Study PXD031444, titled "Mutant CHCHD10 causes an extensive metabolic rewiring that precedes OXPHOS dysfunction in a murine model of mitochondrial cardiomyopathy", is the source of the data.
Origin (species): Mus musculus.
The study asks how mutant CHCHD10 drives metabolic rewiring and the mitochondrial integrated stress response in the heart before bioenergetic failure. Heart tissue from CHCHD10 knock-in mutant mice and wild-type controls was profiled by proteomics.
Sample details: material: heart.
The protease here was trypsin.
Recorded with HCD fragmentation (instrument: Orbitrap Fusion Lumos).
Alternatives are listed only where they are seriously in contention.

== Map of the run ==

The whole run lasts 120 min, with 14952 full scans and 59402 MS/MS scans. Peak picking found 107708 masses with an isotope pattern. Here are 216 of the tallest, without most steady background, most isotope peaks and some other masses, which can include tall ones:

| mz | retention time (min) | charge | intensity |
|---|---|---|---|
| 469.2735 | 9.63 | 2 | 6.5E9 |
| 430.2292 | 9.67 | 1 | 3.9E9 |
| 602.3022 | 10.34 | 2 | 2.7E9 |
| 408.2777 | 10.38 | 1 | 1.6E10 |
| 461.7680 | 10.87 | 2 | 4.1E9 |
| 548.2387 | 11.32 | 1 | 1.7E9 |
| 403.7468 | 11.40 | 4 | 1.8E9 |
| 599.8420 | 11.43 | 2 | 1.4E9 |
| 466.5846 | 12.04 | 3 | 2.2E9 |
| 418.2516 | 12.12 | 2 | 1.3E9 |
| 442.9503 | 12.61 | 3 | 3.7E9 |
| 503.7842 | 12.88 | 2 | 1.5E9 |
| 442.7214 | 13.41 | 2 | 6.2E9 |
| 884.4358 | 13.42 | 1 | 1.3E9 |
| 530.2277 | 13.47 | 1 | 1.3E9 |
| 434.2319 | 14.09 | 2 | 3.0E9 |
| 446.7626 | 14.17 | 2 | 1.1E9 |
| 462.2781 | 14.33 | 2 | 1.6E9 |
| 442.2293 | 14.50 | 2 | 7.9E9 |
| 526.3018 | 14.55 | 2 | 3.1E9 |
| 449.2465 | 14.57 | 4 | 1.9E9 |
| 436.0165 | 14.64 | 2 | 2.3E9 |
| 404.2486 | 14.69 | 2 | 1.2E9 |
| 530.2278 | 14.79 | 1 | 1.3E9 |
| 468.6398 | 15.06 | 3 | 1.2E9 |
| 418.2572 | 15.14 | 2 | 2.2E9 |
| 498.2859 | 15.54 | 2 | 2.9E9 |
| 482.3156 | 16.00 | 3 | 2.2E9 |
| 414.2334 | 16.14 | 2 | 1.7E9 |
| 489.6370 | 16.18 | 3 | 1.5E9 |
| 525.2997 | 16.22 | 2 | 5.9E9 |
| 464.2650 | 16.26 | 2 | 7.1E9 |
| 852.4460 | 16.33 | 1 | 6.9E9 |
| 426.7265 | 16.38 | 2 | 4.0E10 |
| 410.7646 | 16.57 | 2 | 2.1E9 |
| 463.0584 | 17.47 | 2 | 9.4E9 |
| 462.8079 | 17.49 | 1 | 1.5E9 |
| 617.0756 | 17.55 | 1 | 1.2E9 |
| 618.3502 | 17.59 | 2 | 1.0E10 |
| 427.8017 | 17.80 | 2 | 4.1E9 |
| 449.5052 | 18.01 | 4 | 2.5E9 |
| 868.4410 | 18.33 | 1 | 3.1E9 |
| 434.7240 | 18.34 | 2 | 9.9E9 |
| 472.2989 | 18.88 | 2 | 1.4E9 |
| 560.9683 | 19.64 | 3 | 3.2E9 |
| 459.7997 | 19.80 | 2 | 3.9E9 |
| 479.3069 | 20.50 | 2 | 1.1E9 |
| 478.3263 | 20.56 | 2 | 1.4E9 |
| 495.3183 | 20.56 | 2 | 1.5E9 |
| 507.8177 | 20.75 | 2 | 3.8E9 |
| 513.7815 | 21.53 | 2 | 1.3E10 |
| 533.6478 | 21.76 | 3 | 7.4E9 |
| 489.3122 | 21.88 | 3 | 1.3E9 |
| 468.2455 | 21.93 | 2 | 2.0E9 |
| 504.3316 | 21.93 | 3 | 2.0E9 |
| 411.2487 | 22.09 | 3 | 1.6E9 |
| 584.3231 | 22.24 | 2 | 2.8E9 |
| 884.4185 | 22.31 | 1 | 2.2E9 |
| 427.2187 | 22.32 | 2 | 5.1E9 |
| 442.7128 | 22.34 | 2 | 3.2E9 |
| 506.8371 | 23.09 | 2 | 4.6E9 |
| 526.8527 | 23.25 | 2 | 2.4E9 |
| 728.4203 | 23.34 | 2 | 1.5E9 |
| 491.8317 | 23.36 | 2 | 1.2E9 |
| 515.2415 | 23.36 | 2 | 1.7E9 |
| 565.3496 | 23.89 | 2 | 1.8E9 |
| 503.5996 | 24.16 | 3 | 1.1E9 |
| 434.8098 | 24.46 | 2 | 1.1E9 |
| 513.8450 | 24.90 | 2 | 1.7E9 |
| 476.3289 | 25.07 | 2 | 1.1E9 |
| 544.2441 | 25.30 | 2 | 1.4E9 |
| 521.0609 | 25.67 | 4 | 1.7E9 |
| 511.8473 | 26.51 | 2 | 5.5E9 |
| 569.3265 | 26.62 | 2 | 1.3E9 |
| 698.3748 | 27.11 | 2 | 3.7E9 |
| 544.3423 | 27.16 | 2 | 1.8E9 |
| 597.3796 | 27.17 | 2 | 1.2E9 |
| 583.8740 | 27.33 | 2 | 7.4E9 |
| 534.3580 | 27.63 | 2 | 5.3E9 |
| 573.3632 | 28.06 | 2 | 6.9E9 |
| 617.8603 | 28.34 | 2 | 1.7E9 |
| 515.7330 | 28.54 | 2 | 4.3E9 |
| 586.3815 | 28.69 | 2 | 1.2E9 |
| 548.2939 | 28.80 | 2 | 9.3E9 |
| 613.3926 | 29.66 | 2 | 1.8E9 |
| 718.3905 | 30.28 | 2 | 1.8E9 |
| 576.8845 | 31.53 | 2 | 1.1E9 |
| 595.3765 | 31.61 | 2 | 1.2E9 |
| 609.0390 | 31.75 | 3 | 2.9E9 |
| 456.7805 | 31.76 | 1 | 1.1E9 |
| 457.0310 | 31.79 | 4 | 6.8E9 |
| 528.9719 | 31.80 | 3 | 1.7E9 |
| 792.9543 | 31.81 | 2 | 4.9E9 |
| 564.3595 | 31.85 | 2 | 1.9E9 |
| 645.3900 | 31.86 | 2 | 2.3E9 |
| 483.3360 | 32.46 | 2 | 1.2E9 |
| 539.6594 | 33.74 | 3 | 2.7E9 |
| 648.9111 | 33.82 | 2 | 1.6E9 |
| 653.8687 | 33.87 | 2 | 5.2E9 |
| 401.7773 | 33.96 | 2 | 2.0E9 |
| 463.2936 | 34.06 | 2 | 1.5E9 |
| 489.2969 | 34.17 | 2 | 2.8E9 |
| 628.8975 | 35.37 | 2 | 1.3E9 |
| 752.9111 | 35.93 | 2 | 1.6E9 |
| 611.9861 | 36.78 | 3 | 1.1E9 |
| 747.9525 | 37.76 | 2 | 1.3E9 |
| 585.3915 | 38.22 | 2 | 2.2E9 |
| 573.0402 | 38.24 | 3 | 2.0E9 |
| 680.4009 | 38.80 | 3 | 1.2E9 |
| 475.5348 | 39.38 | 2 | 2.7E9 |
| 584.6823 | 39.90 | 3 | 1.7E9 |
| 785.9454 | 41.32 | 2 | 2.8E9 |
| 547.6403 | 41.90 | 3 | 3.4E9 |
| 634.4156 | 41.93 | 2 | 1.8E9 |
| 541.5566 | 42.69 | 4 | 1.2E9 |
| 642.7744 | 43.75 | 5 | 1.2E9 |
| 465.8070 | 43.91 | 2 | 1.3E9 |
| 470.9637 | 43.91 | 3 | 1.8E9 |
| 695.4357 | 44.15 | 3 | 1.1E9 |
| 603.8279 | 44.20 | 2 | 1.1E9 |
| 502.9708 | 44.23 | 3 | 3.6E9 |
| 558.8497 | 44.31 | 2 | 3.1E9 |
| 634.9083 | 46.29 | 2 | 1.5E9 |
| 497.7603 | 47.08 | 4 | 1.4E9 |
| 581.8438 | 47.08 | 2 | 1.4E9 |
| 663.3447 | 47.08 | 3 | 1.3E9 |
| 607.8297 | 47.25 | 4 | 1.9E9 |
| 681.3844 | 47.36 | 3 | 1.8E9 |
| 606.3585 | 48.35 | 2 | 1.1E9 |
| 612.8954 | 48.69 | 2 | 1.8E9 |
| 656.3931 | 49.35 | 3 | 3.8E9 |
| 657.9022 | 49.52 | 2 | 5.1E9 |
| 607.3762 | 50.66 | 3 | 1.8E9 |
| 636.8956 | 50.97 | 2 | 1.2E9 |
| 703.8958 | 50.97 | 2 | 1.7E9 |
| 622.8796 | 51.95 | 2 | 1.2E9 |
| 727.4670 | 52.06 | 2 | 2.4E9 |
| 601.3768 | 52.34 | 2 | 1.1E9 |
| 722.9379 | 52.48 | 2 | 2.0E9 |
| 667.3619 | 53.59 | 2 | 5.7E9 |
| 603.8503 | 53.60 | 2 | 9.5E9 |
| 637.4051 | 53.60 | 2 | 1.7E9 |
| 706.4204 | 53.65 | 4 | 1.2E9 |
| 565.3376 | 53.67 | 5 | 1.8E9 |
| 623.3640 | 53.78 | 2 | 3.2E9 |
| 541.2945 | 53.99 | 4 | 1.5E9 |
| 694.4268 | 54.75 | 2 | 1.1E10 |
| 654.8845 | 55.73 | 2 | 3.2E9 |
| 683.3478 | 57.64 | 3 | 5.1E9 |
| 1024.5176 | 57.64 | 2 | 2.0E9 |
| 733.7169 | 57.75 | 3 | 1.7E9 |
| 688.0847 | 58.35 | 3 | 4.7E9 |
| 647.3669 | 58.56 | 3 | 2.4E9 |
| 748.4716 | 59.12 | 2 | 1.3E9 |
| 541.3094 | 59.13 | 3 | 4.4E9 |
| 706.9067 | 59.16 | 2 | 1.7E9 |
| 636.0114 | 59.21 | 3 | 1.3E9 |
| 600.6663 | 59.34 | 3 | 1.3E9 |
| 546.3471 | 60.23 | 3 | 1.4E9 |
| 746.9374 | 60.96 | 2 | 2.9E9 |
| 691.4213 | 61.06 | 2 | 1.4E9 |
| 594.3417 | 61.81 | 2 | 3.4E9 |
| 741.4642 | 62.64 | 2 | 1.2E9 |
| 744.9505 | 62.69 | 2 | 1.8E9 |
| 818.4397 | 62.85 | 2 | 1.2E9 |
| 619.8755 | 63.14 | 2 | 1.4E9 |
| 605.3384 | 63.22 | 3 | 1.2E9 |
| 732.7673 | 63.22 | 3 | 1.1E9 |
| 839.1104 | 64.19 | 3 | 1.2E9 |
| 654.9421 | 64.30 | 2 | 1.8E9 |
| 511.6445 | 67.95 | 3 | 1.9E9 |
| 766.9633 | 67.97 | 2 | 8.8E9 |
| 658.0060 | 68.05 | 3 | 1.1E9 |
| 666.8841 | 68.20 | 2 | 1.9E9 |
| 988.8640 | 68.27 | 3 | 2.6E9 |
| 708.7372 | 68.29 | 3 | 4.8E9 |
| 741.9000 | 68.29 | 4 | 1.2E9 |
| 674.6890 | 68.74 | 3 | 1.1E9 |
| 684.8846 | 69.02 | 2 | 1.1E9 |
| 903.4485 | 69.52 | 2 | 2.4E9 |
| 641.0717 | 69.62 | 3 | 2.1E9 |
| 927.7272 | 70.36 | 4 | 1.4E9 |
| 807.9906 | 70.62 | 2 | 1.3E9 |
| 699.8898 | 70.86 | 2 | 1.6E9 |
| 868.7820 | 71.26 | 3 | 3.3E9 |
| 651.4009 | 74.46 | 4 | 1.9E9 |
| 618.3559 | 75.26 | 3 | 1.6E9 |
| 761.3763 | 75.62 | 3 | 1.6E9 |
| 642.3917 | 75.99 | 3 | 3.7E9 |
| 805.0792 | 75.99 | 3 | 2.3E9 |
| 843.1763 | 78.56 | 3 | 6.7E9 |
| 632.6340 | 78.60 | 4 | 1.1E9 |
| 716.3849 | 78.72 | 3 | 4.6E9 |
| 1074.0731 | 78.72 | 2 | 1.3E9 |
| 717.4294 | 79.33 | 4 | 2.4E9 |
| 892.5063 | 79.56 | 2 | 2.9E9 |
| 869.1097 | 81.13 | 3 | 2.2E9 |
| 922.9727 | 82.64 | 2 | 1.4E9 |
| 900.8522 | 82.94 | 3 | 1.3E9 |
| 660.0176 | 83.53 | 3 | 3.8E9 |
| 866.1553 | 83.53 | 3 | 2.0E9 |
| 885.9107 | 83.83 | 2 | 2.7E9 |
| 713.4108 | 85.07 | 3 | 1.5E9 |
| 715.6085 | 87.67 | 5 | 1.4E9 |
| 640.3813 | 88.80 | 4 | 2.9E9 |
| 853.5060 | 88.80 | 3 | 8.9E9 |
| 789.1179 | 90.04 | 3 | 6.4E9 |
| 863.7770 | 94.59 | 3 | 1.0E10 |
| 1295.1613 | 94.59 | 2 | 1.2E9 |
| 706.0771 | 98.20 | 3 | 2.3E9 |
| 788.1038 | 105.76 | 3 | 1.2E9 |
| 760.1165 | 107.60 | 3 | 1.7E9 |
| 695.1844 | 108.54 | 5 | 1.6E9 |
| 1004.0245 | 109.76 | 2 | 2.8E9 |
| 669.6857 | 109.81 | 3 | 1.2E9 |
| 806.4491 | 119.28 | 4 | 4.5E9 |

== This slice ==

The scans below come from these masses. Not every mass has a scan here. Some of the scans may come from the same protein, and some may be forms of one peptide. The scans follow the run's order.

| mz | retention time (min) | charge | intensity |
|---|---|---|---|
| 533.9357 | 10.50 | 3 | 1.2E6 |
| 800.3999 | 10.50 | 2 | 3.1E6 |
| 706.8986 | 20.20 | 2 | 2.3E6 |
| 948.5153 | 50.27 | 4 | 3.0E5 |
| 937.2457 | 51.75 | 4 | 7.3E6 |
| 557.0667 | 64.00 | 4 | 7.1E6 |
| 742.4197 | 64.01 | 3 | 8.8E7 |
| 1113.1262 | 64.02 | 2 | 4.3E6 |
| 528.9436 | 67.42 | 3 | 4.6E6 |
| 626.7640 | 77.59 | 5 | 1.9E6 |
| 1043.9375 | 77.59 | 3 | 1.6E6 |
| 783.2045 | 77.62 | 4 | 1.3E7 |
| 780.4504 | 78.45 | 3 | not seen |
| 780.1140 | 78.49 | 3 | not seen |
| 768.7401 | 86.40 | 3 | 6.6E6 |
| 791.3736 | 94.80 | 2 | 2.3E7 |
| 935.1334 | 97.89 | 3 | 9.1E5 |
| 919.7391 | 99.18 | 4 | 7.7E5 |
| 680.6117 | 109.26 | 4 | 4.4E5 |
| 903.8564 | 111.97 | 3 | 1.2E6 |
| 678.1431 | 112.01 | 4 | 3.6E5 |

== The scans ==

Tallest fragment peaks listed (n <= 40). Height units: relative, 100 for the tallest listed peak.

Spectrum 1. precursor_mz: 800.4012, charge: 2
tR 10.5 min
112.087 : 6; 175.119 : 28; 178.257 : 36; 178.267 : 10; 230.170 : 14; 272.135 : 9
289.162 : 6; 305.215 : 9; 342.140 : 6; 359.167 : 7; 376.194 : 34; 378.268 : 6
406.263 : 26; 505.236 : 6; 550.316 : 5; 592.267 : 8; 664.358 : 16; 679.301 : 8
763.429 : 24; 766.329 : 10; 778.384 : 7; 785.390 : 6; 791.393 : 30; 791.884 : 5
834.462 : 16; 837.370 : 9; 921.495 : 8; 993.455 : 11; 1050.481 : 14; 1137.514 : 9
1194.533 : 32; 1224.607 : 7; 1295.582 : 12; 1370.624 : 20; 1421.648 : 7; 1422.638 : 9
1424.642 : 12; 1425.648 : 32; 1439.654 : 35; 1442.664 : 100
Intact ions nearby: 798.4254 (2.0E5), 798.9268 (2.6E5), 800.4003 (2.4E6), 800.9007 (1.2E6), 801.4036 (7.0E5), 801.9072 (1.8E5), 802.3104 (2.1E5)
Putative peptide: [TMTpro]-TGSGGVASSSESNR (very high)
Protein: Splicing factor 3A subunit 2 (Sf3a2, G3UVU2)
Peak assignments: 112.087 [imm. R-17] | 175.119 [y1] | 272.135 [y2-17] | 289.162 [y2] | 305.215 [whole tag] | 359.167 [y3-17] | 376.194 [y3] | 378.268 [a1] | 406.263 [b1] | 505.236 [y4] | 550.316 [b3] | 592.267 [y5] | 664.358 [b5] | 679.301 [y6] | 763.429 [b6] | 766.329 [y7] | 791.393 [parent-18^2+] | 791.884 [parent-17^2+] | 834.462 [b7] | 837.370 [y8] | 921.495 [b8] | 993.455 [y10] | 1050.481 [y11] | 1137.514 [y12] | 1194.533 [y13] | 1224.607 [b11]

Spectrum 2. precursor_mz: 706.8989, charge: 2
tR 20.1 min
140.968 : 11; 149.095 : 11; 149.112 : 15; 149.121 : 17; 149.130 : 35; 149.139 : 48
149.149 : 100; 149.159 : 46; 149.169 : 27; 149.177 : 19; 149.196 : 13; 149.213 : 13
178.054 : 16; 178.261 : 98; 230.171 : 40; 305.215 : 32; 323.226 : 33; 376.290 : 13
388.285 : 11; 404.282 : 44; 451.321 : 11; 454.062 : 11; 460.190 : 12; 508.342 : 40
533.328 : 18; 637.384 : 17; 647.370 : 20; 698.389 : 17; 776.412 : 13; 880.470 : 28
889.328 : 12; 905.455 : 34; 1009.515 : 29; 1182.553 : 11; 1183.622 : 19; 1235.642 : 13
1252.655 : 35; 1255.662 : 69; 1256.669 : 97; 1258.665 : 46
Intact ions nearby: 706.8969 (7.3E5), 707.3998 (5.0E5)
Putative peptide: [TMTpro]-VENEEGK[TMTpro] (very high)
Protein: Activator of 90 kDa heat shock protein ATPase homolog 1 (Ahsa1, Q8BK64)
Peak assignments: 305.215 [whole tag] | 376.290 [a1] | 404.282 [b1] | 451.321 [y1] | 508.342 [y2] | 533.328 [b2] | 637.384 [y3] | 647.370 [b3] | 698.389 [parent-17^2+] | 776.412 [b4] | 880.470 [y5] | 905.455 [b5] | 1009.515 [y6]

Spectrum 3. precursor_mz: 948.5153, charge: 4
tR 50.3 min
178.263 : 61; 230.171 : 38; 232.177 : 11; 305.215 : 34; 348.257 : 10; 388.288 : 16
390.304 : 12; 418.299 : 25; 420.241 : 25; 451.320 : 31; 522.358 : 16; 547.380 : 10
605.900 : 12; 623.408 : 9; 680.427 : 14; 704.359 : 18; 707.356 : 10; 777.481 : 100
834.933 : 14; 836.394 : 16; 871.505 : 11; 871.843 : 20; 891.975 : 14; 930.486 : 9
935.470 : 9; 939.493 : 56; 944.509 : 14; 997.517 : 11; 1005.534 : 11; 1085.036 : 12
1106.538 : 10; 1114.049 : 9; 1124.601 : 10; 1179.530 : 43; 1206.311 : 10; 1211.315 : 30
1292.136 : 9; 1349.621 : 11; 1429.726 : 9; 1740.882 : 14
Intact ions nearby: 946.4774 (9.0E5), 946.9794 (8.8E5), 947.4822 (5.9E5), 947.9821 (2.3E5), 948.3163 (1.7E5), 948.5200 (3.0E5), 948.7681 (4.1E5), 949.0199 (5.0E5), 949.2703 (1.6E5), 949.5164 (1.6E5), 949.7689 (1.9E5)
Putative peptide: [TMTpro]-DTGEEVEDGK[TMTpro]IEEEGLNEK[TMTpro]PGTAK[TMTpro] (very high)
Protein: High mobility group nucleosome-binding domain-containing protein 5 (Hmgn5, Q9JL35)
Peak assignments: 305.215 [whole tag] | 420.241 [b1] | 451.320 [y1] | 522.358 [y2] | 623.408 [y3] | 680.427 [y4] | 707.356 [b4] | 777.481 [y5] | 834.933 [b10^2+] | 836.394 [b5] | 871.505 [y16^3+] | 871.843 [y16^3+ 13C] | 935.470 [b6] | 1085.036 [b14^2+] | 1124.601 [y23^3+] | 1179.530 [b8]

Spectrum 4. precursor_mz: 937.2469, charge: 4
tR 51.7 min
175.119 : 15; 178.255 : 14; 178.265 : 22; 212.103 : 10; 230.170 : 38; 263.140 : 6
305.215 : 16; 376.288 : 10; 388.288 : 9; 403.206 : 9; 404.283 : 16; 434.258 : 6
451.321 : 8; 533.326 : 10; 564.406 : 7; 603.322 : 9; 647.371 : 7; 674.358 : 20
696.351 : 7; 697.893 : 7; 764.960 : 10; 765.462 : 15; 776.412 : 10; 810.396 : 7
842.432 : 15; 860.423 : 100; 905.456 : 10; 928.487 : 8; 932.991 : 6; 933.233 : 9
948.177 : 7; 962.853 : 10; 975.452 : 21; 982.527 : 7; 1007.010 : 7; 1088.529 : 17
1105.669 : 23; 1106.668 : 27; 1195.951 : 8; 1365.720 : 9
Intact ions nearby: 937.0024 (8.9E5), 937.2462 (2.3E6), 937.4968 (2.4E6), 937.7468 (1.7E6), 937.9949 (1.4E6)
Compared with scan 2, the neutral mass is about 2333.18 Da heavier. The peaks in common include scan 2's b1, b2, b3, b4 and b5.
Putative peptide: [TMTpro]-VENEEGK[TMTpro]C[Carbamidomethyl]EVTEVNK[TMTpro]LDGEASINNR (very high)
Protein: Activator of 90 kDa heat shock protein ATPase homolog 1 (Ahsa1, Q8BK64)
Peak assignments: 175.119 [y1] | 305.215 [whole tag] | 376.288 [a1] | 403.206 [y3] | 404.283 [b1] | 533.326 [b2] | 603.322 [y5] | 647.371 [b3] | 674.358 [y6] | 697.893 [b7^2+] | 776.412 [b4] | 842.432 [b9^2+] | 860.423 [y8] | 905.456 [b5] | 932.991 [parent-17^4+] | 962.853 [b17^3+] | 975.452 [y9] | 982.527 [y15^2+] | 1007.010 [b12^2+] | 1088.529 [y10]

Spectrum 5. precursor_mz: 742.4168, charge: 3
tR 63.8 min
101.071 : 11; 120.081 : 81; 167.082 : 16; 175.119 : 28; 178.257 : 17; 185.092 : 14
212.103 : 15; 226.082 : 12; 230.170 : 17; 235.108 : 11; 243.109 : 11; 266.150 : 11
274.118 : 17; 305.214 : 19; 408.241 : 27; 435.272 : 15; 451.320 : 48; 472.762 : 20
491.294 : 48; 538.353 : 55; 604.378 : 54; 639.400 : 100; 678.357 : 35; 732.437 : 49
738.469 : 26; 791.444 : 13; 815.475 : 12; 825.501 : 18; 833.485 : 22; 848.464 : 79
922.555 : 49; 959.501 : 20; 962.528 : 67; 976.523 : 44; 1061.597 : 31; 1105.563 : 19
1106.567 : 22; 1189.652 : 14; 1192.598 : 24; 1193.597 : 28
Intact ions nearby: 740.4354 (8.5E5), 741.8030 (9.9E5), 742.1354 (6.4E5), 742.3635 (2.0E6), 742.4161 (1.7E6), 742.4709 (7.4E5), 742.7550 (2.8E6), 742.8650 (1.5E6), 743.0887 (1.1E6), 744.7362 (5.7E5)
Putative peptide: [TMTpro]-WLQTEVQNPSVTSK[TMTpro] (very high)
Protein: Bifunctional epoxide hydrolase 2 (Ephx2, P34914)
Peak assignments: 101.071 [imm. Q] | 167.082 [internal PS-18] | 185.092 [internal PS] | 212.103 [internal NP] | 243.109 [internal QN] | 305.214 [whole tag] | 451.320 [y1] | 491.294 [b1] | 538.353 [y2] | 604.378 [b2] | 639.400 [y3] | 732.437 [b3] | 738.469 [y4] | 815.475 [b4-18] | 825.501 [y5] | 833.485 [b4] | 922.555 [y6] | 962.528 [b5] | 1061.597 [b6] | 1189.652 [b7]

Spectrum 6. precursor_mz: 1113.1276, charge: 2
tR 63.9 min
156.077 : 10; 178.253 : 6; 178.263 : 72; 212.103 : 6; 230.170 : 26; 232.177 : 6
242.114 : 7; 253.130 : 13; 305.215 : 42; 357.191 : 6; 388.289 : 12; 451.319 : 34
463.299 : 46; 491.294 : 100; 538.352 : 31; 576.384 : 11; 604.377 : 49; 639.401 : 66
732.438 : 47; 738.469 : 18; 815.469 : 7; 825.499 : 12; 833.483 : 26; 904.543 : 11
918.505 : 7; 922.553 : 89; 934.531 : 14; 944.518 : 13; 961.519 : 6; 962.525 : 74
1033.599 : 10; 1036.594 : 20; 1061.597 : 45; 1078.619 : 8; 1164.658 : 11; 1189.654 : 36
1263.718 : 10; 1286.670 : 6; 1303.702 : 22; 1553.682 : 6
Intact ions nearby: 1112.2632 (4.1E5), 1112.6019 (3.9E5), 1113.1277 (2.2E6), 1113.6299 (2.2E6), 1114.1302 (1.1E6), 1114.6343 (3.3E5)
Same neutral mass as scan 5, at another charge and at about the same time. Shared peaks include scan 5's b6, b7, y1, y2, y3, y4, y5 and y6.
Putative peptide: [TMTpro]-WLQTEVQNPSVTSK[TMTpro] (very high)
Protein: Bifunctional epoxide hydrolase 2 (Ephx2, P34914)
Peak assignments: 212.103 [internal NP] | 305.215 [whole tag] | 451.319 [y1] | 463.299 [a1] | 491.294 [b1] | 538.352 [y2] | 576.384 [a2] | 604.377 [b2] | 639.401 [y3] | 732.438 [b3] | 738.469 [y4] | 815.469 [b4-18] | 825.499 [y5] | 833.483 [b4] | 904.543 [y6-18] | 922.553 [y6] | 934.531 [a5] | 944.518 [b5-18] | 962.525 [b5] | 1033.599 [a6] | 1036.594 [y7] | 1061.597 [b6] | 1164.658 [y8] | 1189.654 [b7] | 1263.718 [y9] | 1286.670 [b8-17] | 1303.702 [b8]

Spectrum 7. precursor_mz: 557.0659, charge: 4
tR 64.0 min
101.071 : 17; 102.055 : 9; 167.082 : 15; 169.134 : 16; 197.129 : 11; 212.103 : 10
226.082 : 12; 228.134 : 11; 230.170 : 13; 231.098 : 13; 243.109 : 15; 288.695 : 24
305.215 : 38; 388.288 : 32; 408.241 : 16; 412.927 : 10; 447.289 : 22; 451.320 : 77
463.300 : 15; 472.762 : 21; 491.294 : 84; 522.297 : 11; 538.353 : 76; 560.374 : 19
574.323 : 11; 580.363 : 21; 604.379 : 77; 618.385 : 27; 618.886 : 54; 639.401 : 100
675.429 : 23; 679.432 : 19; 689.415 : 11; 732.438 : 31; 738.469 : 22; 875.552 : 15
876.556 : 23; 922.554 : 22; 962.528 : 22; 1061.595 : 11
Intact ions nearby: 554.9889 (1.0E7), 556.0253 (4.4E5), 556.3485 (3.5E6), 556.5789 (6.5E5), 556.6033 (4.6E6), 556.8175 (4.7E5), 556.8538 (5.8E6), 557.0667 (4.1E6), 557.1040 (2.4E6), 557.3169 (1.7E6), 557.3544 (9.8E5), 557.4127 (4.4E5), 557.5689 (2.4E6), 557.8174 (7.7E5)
Same neutral mass as scan 5, at another charge and at about the same time. Recurring here: that scan's b3, b5, b6, y1, y2, y3, y4 and y6.
Putative peptide: [TMTpro]-WLQTEVQNPSVTSK[TMTpro] (very high)
Protein: Bifunctional epoxide hydrolase 2 (Ephx2, P34914)
Peak assignments: 101.071 [imm. Q] | 102.055 [imm. E] | 212.103 [internal NP] | 228.134 [internal VQ] | 231.098 [internal TE] | 243.109 [internal QN] | 305.215 [whole tag] | 451.320 [y1] | 463.300 [a1] | 491.294 [b1] | 538.353 [y2] | 574.323 [y8-17^2+] | 604.379 [b2] | 639.401 [y3] | 732.438 [b3] | 738.469 [y4] | 922.554 [y6] | 962.528 [b5] | 1061.595 [b6]

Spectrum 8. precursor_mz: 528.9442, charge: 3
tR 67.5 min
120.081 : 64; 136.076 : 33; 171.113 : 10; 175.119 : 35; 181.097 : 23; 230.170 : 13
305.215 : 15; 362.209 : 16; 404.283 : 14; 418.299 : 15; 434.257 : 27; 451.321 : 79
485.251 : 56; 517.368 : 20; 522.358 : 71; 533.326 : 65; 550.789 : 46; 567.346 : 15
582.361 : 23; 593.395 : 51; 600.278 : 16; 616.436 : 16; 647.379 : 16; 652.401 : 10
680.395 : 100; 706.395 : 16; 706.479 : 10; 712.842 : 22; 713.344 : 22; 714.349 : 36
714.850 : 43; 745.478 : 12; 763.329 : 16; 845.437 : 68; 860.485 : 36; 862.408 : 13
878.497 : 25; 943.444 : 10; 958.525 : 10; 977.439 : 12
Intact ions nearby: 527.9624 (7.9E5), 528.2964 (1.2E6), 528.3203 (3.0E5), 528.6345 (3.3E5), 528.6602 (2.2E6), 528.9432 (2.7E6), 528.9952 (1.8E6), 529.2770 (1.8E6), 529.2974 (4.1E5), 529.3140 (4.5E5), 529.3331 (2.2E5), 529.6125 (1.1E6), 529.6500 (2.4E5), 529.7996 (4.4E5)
Putative peptide: [TMTpro]-FRDVYDYFR (very high)
Protein: Protein farnesyltransferase/geranylgeranyltransferase type-1 subunit alpha (Fnta, Q61239)
Peak assignments: 120.081 [imm. F] | 136.076 [imm. Y] | 175.119 [y1] | 305.215 [whole tag] | 362.209 [b3^2+] | 485.251 [y3] | 550.789 [b6^2+] | 600.278 [y4] | 862.408 [y6] | 977.439 [y7]
Apparently also in the isolation window: [TMTpro]-EVFPTLAAK[TMTpro] [z=3] - 451.321 [y1] | 522.358 [y2] | 533.326 [b2] | 593.395 [y3] | 680.395 [b3] | 706.479 [y4] | 878.497 [b5]

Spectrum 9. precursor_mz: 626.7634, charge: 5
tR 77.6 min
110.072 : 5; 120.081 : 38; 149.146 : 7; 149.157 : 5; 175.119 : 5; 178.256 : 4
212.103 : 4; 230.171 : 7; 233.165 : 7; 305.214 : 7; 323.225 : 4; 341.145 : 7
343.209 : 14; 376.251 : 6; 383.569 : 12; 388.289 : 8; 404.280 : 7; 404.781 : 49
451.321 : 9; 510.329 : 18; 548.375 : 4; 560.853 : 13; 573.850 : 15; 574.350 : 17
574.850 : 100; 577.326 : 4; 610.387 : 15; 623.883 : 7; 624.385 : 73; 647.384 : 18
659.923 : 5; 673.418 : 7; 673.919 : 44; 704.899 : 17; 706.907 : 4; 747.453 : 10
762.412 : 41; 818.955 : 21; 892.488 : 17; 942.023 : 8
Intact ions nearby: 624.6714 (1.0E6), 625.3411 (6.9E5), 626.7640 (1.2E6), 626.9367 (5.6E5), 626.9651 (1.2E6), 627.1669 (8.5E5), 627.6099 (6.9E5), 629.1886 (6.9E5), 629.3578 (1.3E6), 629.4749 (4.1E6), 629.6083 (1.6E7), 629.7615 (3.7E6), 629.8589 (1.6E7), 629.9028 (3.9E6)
Putative peptide: [TMTpro]-AK[TMTpro]PNEVVFLDDFGSNLK[TMTpro]PAR (very high)
Protein: Bifunctional epoxide hydrolase 2 (Ephx2, P34914)
Peak assignments: 120.081 [imm. F] | 175.119 [y1] | 212.103 [internal PN] | 305.214 [whole tag] | 341.145 [internal PNE] | 343.209 [y3] | 376.251 [b1] | 404.781 [b2^2+] | 510.329 [b4^2+] | 573.850 [y8^2+] | 574.350 [y8^2+ 13C] | 574.850 [b5^2+] | 624.385 [b6^2+] | 647.384 [y9^2+] | 673.919 [b7^2+] | 704.899 [y10^2+] | 747.453 [b8^2+] | 762.412 [y11^2+] | 818.955 [y12^2+] | 892.488 [y13^2+] | 942.023 [y14^2+]

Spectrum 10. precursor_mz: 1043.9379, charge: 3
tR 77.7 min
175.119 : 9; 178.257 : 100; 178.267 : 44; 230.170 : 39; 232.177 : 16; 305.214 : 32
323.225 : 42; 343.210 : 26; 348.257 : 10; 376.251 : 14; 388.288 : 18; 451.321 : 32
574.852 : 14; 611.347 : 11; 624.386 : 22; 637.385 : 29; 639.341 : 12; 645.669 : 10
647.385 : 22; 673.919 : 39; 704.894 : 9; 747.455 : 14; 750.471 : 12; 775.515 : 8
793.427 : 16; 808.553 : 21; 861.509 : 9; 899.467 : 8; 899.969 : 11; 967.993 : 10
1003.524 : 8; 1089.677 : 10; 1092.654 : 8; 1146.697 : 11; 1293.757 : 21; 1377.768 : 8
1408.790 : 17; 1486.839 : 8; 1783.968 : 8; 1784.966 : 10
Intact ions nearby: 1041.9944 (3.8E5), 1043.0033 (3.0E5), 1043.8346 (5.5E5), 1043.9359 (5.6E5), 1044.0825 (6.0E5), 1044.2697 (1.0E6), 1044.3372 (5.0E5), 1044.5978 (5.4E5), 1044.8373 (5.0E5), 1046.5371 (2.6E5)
Same neutral mass as scan 9, at another charge and at about the same time. Recurring here: scan 9's b5^2+, b6^2+, b7^2+, b8^2+, y1, y3, y9^2+ and y10^2+.
Putative peptide: [TMTpro]-AK[TMTpro]PNEVVFLDDFGSNLK[TMTpro]PAR (very high)
Protein: Bifunctional epoxide hydrolase 2 (Ephx2, P34914)
Peak assignments: 175.119 [y1] | 305.214 [whole tag] | 343.210 [y3] | 348.257 [a1] | 376.251 [b1] | 574.852 [b5^2+] | 624.386 [b6^2+] | 647.385 [y9^2+] | 673.919 [b7^2+] | 704.894 [y10^2+] | 747.455 [b8^2+] | 775.515 [y4] | 808.553 [b2] | 861.509 [b10^2+] | 1089.677 [y7] | 1146.697 [y8] | 1293.757 [y9] | 1377.768 [y19^2+] | 1408.790 [y10] | 1783.968 [y13] | 1784.966 [y13 13C]

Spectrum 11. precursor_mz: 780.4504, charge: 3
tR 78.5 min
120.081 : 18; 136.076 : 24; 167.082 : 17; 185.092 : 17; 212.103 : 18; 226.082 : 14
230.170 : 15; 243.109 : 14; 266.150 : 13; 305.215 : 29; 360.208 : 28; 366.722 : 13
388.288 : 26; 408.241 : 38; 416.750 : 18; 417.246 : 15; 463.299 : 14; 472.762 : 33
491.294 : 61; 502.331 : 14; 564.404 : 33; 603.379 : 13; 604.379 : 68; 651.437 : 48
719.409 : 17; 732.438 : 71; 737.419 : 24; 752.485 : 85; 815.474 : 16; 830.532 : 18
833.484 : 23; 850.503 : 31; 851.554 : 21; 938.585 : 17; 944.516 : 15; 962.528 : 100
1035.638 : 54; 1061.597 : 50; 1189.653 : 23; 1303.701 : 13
Putative peptide: [TMTpro]-WLQTEVQNPSVTSK[TMTpro]I as its M+1 isotope (very high)
Protein: Bifunctional epoxide hydrolase 2 (Ephx2, P34914)
Peak assignments: 167.082 [internal PS-18] | 185.092 [internal PS] | 212.103 [internal NP] | 243.109 [internal QN] | 305.215 [whole tag] | 463.299 [a1] | 491.294 [b1] | 564.404 [y2] | 604.379 [b2] | 651.437 [y3] | 732.438 [b3] | 752.485 [y4] | 815.474 [b4-18] | 833.484 [b4] | 851.554 [y5] | 938.585 [y6] | 944.516 [b5-18] | 962.528 [b5] | 1035.638 [y7] | 1061.597 [b6] | 1189.653 [b7] | 1303.701 [b8]

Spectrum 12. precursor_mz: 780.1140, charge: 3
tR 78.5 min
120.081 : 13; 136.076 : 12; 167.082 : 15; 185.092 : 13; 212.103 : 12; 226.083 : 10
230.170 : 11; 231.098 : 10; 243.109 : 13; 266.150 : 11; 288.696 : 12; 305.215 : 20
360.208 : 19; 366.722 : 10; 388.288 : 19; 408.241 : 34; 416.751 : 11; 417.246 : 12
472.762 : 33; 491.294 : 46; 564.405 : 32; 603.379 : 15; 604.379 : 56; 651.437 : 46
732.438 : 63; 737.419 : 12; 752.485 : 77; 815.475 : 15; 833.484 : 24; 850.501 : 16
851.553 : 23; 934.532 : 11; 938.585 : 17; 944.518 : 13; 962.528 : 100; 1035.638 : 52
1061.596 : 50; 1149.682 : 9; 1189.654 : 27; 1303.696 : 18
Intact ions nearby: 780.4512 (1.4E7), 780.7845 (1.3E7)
Compared with scan 6, the neutral mass is about 113.08 Da heavier. The peaks in common include that scan's b1, b2, b3, b4, b5, b6, b7 and b8. Moved by the same mass: that scan's y1 to 564.405 (y2 here), y2 to 651.437 (y3 here), y3 to 752.485 (y4 here), y4 to 851.553 (y5 here), y5 to 938.585 (y6 here).
Putative peptide: [TMTpro]-WLQTEVQNPSVTSK[TMTpro]I (very high)
Protein: Bifunctional epoxide hydrolase 2 (Ephx2, P34914)
Peak assignments: 167.082 [internal PS-18] | 185.092 [internal PS] | 212.103 [internal NP] | 231.098 [internal TE] | 243.109 [internal QN] | 305.215 [whole tag] | 491.294 [b1] | 564.405 [y2] | 604.379 [b2] | 651.437 [y3] | 732.438 [b3] | 752.485 [y4] | 815.475 [b4-18] | 833.484 [b4] | 851.553 [y5] | 934.532 [a5] | 938.585 [y6] | 944.518 [b5-18] | 962.528 [b5] | 1035.638 [y7] | 1061.596 [b6] | 1149.682 [y8] | 1189.654 [b7] | 1303.696 [b8]

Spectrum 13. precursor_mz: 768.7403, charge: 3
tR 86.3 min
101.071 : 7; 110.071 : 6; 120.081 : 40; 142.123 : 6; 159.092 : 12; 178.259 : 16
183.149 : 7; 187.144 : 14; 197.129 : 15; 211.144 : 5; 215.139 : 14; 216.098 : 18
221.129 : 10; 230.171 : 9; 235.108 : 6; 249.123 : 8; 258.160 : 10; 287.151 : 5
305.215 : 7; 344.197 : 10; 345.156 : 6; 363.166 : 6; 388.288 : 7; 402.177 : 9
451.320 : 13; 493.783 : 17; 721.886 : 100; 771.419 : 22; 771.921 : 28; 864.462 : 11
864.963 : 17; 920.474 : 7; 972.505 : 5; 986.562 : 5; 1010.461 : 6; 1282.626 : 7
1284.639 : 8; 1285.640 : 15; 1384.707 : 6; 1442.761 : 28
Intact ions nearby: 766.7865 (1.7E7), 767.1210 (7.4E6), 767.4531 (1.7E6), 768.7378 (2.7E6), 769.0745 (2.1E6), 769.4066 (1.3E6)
Putative peptide: ITFSQWVPLMDESYRK[TMTpro] (high)
Protein: Bifunctional epoxide hydrolase 2 (Ephx2, P34914)
Peak assignments: 101.071 [imm. Q] | 120.081 [imm. F] | 159.092 [imm. W] | 183.149 [internal PL-28] | 187.144 [a2] | 197.129 [b2-18] | 211.144 [internal PL] | 215.139 [b2] | 216.098 [internal SQ] | 221.129 [internal TF-28] | 235.108 [internal FS] | 249.123 [internal TF] | 305.215 [whole tag] | 344.197 [b3-18] | 345.156 [internal FSQ-18] | 363.166 [internal FSQ] | 402.177 [internal SQW] | 451.320 [y1] | 493.783 [y5^2+] | 721.886 [y9^2+] | 771.419 [y10^2+] | 771.921 [y10^2+ 13C] | 864.462 [y11^2+] | 864.963 [y11^2+ 13C] | 986.562 [y5] | 1442.761 [y9]

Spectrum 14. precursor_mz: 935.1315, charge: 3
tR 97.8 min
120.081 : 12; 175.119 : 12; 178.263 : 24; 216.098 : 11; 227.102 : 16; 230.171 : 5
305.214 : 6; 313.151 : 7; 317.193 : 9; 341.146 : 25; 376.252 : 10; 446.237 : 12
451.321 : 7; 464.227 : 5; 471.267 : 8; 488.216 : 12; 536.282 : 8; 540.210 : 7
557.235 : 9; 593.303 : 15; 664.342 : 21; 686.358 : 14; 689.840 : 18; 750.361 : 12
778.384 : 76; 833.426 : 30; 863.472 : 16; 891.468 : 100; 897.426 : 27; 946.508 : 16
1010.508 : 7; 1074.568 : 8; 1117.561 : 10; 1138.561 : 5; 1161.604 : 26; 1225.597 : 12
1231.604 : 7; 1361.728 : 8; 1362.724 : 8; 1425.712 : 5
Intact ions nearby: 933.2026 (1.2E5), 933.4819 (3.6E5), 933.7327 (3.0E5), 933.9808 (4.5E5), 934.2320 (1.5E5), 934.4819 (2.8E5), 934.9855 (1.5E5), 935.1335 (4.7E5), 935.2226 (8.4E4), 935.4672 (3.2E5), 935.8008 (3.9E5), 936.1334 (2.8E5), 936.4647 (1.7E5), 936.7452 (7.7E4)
Putative peptide: [TMTpro]-AC[Carbamidomethyl]GANLPENFSISQIFSQAM[Oxidation]AAR (very high)
Protein: Bifunctional epoxide hydrolase 2 (Ephx2, P34914)
Peak assignments: 120.081 [imm. F] | 175.119 [y1] | 216.098 [internal SQ] | 227.102 [internal PE] | 305.214 [whole tag] | 317.193 [y3] | 341.146 [internal PEN] | 376.252 [b1] | 464.227 [y4] | 471.267 [y5-64] | 488.216 [internal PENF] | 536.282 [b2] | 593.303 [b3] | 664.342 [b4] | 686.358 [y7-64] | 750.361 [y7] | 778.384 [b5] | 833.426 [y8-64] | 863.472 [a6] | 891.468 [b6] | 897.426 [y8] | 946.508 [y9-64] | 1010.508 [y9] | 1074.568 [y10-64] | 1117.561 [b8] | 1138.561 [y10] | 1161.604 [y11-64] | 1225.597 [y11] | 1231.604 [b9] | 1425.712 [y13]

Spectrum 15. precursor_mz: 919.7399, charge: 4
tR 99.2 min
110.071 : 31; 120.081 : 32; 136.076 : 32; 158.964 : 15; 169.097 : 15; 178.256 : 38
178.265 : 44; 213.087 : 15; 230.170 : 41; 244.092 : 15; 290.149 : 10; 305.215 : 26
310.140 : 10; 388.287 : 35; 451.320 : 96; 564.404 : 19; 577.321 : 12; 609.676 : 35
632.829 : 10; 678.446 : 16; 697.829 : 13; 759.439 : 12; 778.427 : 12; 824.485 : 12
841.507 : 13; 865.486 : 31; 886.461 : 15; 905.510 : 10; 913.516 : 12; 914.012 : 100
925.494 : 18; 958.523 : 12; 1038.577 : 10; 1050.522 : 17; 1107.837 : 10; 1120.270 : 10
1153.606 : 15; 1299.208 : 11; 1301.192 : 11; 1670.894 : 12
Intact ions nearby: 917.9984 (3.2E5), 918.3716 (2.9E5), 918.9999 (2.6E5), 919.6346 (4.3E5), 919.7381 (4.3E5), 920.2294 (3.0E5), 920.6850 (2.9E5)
Putative peptide: not identified

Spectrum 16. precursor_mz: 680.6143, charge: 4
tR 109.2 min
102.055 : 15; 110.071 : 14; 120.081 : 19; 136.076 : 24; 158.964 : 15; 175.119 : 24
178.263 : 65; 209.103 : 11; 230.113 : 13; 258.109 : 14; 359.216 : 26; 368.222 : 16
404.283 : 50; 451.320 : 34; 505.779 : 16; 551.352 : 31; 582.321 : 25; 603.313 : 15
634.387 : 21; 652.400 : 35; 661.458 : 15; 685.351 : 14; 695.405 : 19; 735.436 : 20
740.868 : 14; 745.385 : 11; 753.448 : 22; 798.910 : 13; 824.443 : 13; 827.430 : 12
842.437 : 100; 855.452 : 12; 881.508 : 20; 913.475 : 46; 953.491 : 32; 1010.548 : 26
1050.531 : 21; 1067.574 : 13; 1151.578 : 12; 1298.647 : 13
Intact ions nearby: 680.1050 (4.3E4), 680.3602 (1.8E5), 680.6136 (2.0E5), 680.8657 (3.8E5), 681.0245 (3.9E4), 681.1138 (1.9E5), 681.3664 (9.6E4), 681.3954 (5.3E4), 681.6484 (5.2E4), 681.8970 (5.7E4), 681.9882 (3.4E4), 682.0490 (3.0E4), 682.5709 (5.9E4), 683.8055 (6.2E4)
Putative peptide: [TMTpro]-VFTTQELVQAFTHAPAALEADR (very high)
Protein: Activator of 90 kDa heat shock protein ATPase homolog 1 (Ahsa1, Q8BK64)
Peak assignments: 102.055 [imm. E] | 110.071 [imm. H] | 120.081 [imm. F] | 175.119 [y1] | 209.103 [internal HA] | 230.113 [internal TQ] | 258.109 [internal QE] | 404.283 [b1] | 551.352 [b2] | 603.313 [y5] | 634.387 [b3-18] | 652.400 [b3] | 685.351 [y13^2+] | 735.436 [b4-18] | 740.868 [y14-17^2+] | 745.385 [y7] | 753.448 [b4] | 798.910 [y15^2+] | 842.437 [y8] | 855.452 [y16^2+] | 881.508 [b5] | 913.475 [y9] | 1010.548 [b6] | 1050.531 [y10] | 1151.578 [y11] | 1298.647 [y12]

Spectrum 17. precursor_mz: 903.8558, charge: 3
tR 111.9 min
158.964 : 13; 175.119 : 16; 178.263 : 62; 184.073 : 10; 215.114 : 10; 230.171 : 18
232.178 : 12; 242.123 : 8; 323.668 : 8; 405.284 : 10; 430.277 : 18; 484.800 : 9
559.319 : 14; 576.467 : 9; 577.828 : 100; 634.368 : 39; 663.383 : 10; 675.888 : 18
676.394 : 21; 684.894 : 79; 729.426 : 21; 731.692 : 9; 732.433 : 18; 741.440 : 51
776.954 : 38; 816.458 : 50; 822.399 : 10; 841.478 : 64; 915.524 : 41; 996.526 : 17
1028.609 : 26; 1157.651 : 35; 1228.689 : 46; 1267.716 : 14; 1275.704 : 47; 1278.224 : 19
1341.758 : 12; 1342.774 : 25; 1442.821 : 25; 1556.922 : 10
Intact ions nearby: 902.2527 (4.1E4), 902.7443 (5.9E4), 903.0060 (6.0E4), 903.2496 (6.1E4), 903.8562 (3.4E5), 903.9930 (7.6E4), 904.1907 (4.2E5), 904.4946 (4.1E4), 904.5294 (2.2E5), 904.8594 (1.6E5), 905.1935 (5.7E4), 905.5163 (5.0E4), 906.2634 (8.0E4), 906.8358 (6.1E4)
Putative peptide: [TMTpro]-K[TMTpro]AC[Carbamidomethyl]ADITLAELVSGLEVVGR (very high)
Protein: Guanine nucleotide-binding protein G(I)/G(S)/G(T) subunit beta-3 (Gnb3, Q61011)
Peak assignments: 175.119 [y1] | 215.114 [y2-17] | 430.277 [y4] | 484.800 [b3^2+] | 559.319 [y5] | 577.828 [b5^2+] | 634.368 [b6^2+] | 675.888 [b7-18^2+] | 676.394 [b7-18^2+ 13C] | 684.894 [b7^2+] | 729.426 [y7] | 732.433 [b8-18^2+] | 741.440 [b8^2+] | 776.954 [b9^2+] | 816.458 [y8] | 841.478 [b10^2+] | 915.524 [y9] | 1028.609 [y10] | 1157.651 [y11] | 1228.689 [y12] | 1442.821 [y14]

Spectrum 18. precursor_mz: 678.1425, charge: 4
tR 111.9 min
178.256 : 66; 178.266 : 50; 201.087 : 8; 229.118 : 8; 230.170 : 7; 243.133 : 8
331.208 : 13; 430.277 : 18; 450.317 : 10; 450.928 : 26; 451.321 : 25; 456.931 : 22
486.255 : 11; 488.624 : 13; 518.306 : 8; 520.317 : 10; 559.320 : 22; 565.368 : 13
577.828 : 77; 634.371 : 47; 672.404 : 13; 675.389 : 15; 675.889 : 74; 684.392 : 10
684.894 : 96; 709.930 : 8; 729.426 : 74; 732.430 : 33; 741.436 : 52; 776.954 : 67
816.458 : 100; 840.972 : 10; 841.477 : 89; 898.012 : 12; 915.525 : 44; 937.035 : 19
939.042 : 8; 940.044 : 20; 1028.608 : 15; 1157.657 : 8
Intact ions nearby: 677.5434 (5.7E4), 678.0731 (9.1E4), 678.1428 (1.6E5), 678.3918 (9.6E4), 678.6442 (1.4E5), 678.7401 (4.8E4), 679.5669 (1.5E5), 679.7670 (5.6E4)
The same neutral mass as scan 17, at another charge and at about the same time. Recurring here: that scan's b10^2+, y4, y5, y7, y8, y9, y10 and y11.
Putative peptide: [TMTpro]-K[TMTpro]AC[Carbamidomethyl]ADITLAELVSGLEVVGR (very high)
Protein: Guanine nucleotide-binding protein G(I)/G(S)/G(T) subunit beta-3 (Gnb3, Q61011)
Peak assignments: 201.087 [internal AE] | 229.118 [internal DI] | 243.133 [internal EL] | 331.208 [y3] | 430.277 [y4] | 520.317 [b4^2+] | 559.320 [y5] | 577.828 [b5^2+] | 634.371 [b6^2+] | 672.404 [y6] | 675.889 [b7-18^2+] | 684.894 [b7^2+] | 729.426 [y7] | 732.430 [b8-18^2+] | 741.436 [b8^2+] | 776.954 [b9^2+] | 816.458 [y8] | 841.477 [b10^2+] | 898.012 [b11^2+] | 915.525 [y9] | 939.042 [b12-17^2+] | 1028.608 [y10] | 1157.657 [y11]

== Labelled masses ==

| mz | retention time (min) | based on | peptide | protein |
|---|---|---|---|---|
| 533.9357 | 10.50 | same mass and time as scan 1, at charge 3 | [TMTpro]-TGSGGVASSSESNR | Sf3a2 |
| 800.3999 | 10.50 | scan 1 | [TMTpro]-TGSGGVASSSESNR | Sf3a2 |
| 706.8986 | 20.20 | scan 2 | [TMTpro]-VENEEGK[TMTpro] | Ahsa1 |
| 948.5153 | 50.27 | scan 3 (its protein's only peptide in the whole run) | [TMTpro]-DTGEEVEDGK[TMTpro]IEEEGLNEK[TMTpro]PGTAK[TMTpro] | Hmgn5 (rests on one peptide) |
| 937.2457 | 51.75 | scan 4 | [TMTpro]-VENEEGK[TMTpro]C[Carbamidomethyl]EVTEVNK[TMTpro]LDGEASINNR | Ahsa1 |
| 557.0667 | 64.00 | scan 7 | [TMTpro]-WLQTEVQNPSVTSK[TMTpro] | Ephx2 |
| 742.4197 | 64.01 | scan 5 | [TMTpro]-WLQTEVQNPSVTSK[TMTpro] | Ephx2 |
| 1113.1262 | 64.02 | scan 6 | [TMTpro]-WLQTEVQNPSVTSK[TMTpro] | Ephx2 |
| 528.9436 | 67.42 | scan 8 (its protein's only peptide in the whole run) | [TMTpro]-FRDVYDYFR | Fnta (rests on one peptide) |
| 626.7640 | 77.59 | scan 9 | [TMTpro]-AK[TMTpro]PNEVVFLDDFGSNLK[TMTpro]PAR | Ephx2 |
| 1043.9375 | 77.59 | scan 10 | [TMTpro]-AK[TMTpro]PNEVVFLDDFGSNLK[TMTpro]PAR | Ephx2 |
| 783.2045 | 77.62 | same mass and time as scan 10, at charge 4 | [TMTpro]-AK[TMTpro]PNEVVFLDDFGSNLK[TMTpro]PAR | Ephx2 |
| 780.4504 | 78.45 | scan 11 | [TMTpro]-WLQTEVQNPSVTSK[TMTpro]I as its M+1 isotope | Ephx2 |
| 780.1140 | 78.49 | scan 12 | [TMTpro]-WLQTEVQNPSVTSK[TMTpro]I | Ephx2 |
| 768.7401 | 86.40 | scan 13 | ITFSQWVPLMDESYRK[TMTpro] | Ephx2 |
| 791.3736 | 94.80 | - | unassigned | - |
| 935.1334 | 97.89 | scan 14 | [TMTpro]-AC[Carbamidomethyl]GANLPENFSISQIFSQAM[Oxidation]AAR | Ephx2 |
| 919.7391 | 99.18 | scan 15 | unassigned | - |
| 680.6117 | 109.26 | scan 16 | [TMTpro]-VFTTQELVQAFTHAPAALEADR | Ahsa1 |
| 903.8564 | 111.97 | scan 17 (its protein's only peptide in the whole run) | [TMTpro]-K[TMTpro]AC[Carbamidomethyl]ADITLAELVSGLEVVGR | Gnb3 (rests on one peptide) |
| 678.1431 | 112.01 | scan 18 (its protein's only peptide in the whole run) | [TMTpro]-K[TMTpro]AC[Carbamidomethyl]ADITLAELVSGLEVVGR | Gnb3 (rests on one peptide) |

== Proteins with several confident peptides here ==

- Scans 2, 4 and 16: 3 peptides of Activator of 90 kDa heat shock protein ATPase homolog 1 (Ahsa1, Q8BK64). These scans cover residues 49-73 and 225-246 of its 338 residues.
- Scans 5, 6, 7, 9, 10, 11, 12, 13 and 14: 5 peptides of Bifunctional epoxide hydrolase 2 (Ephx2, P34914). These scans cover residues 58-73, 77-99, 175-194 and 540-554 of its 554 residues.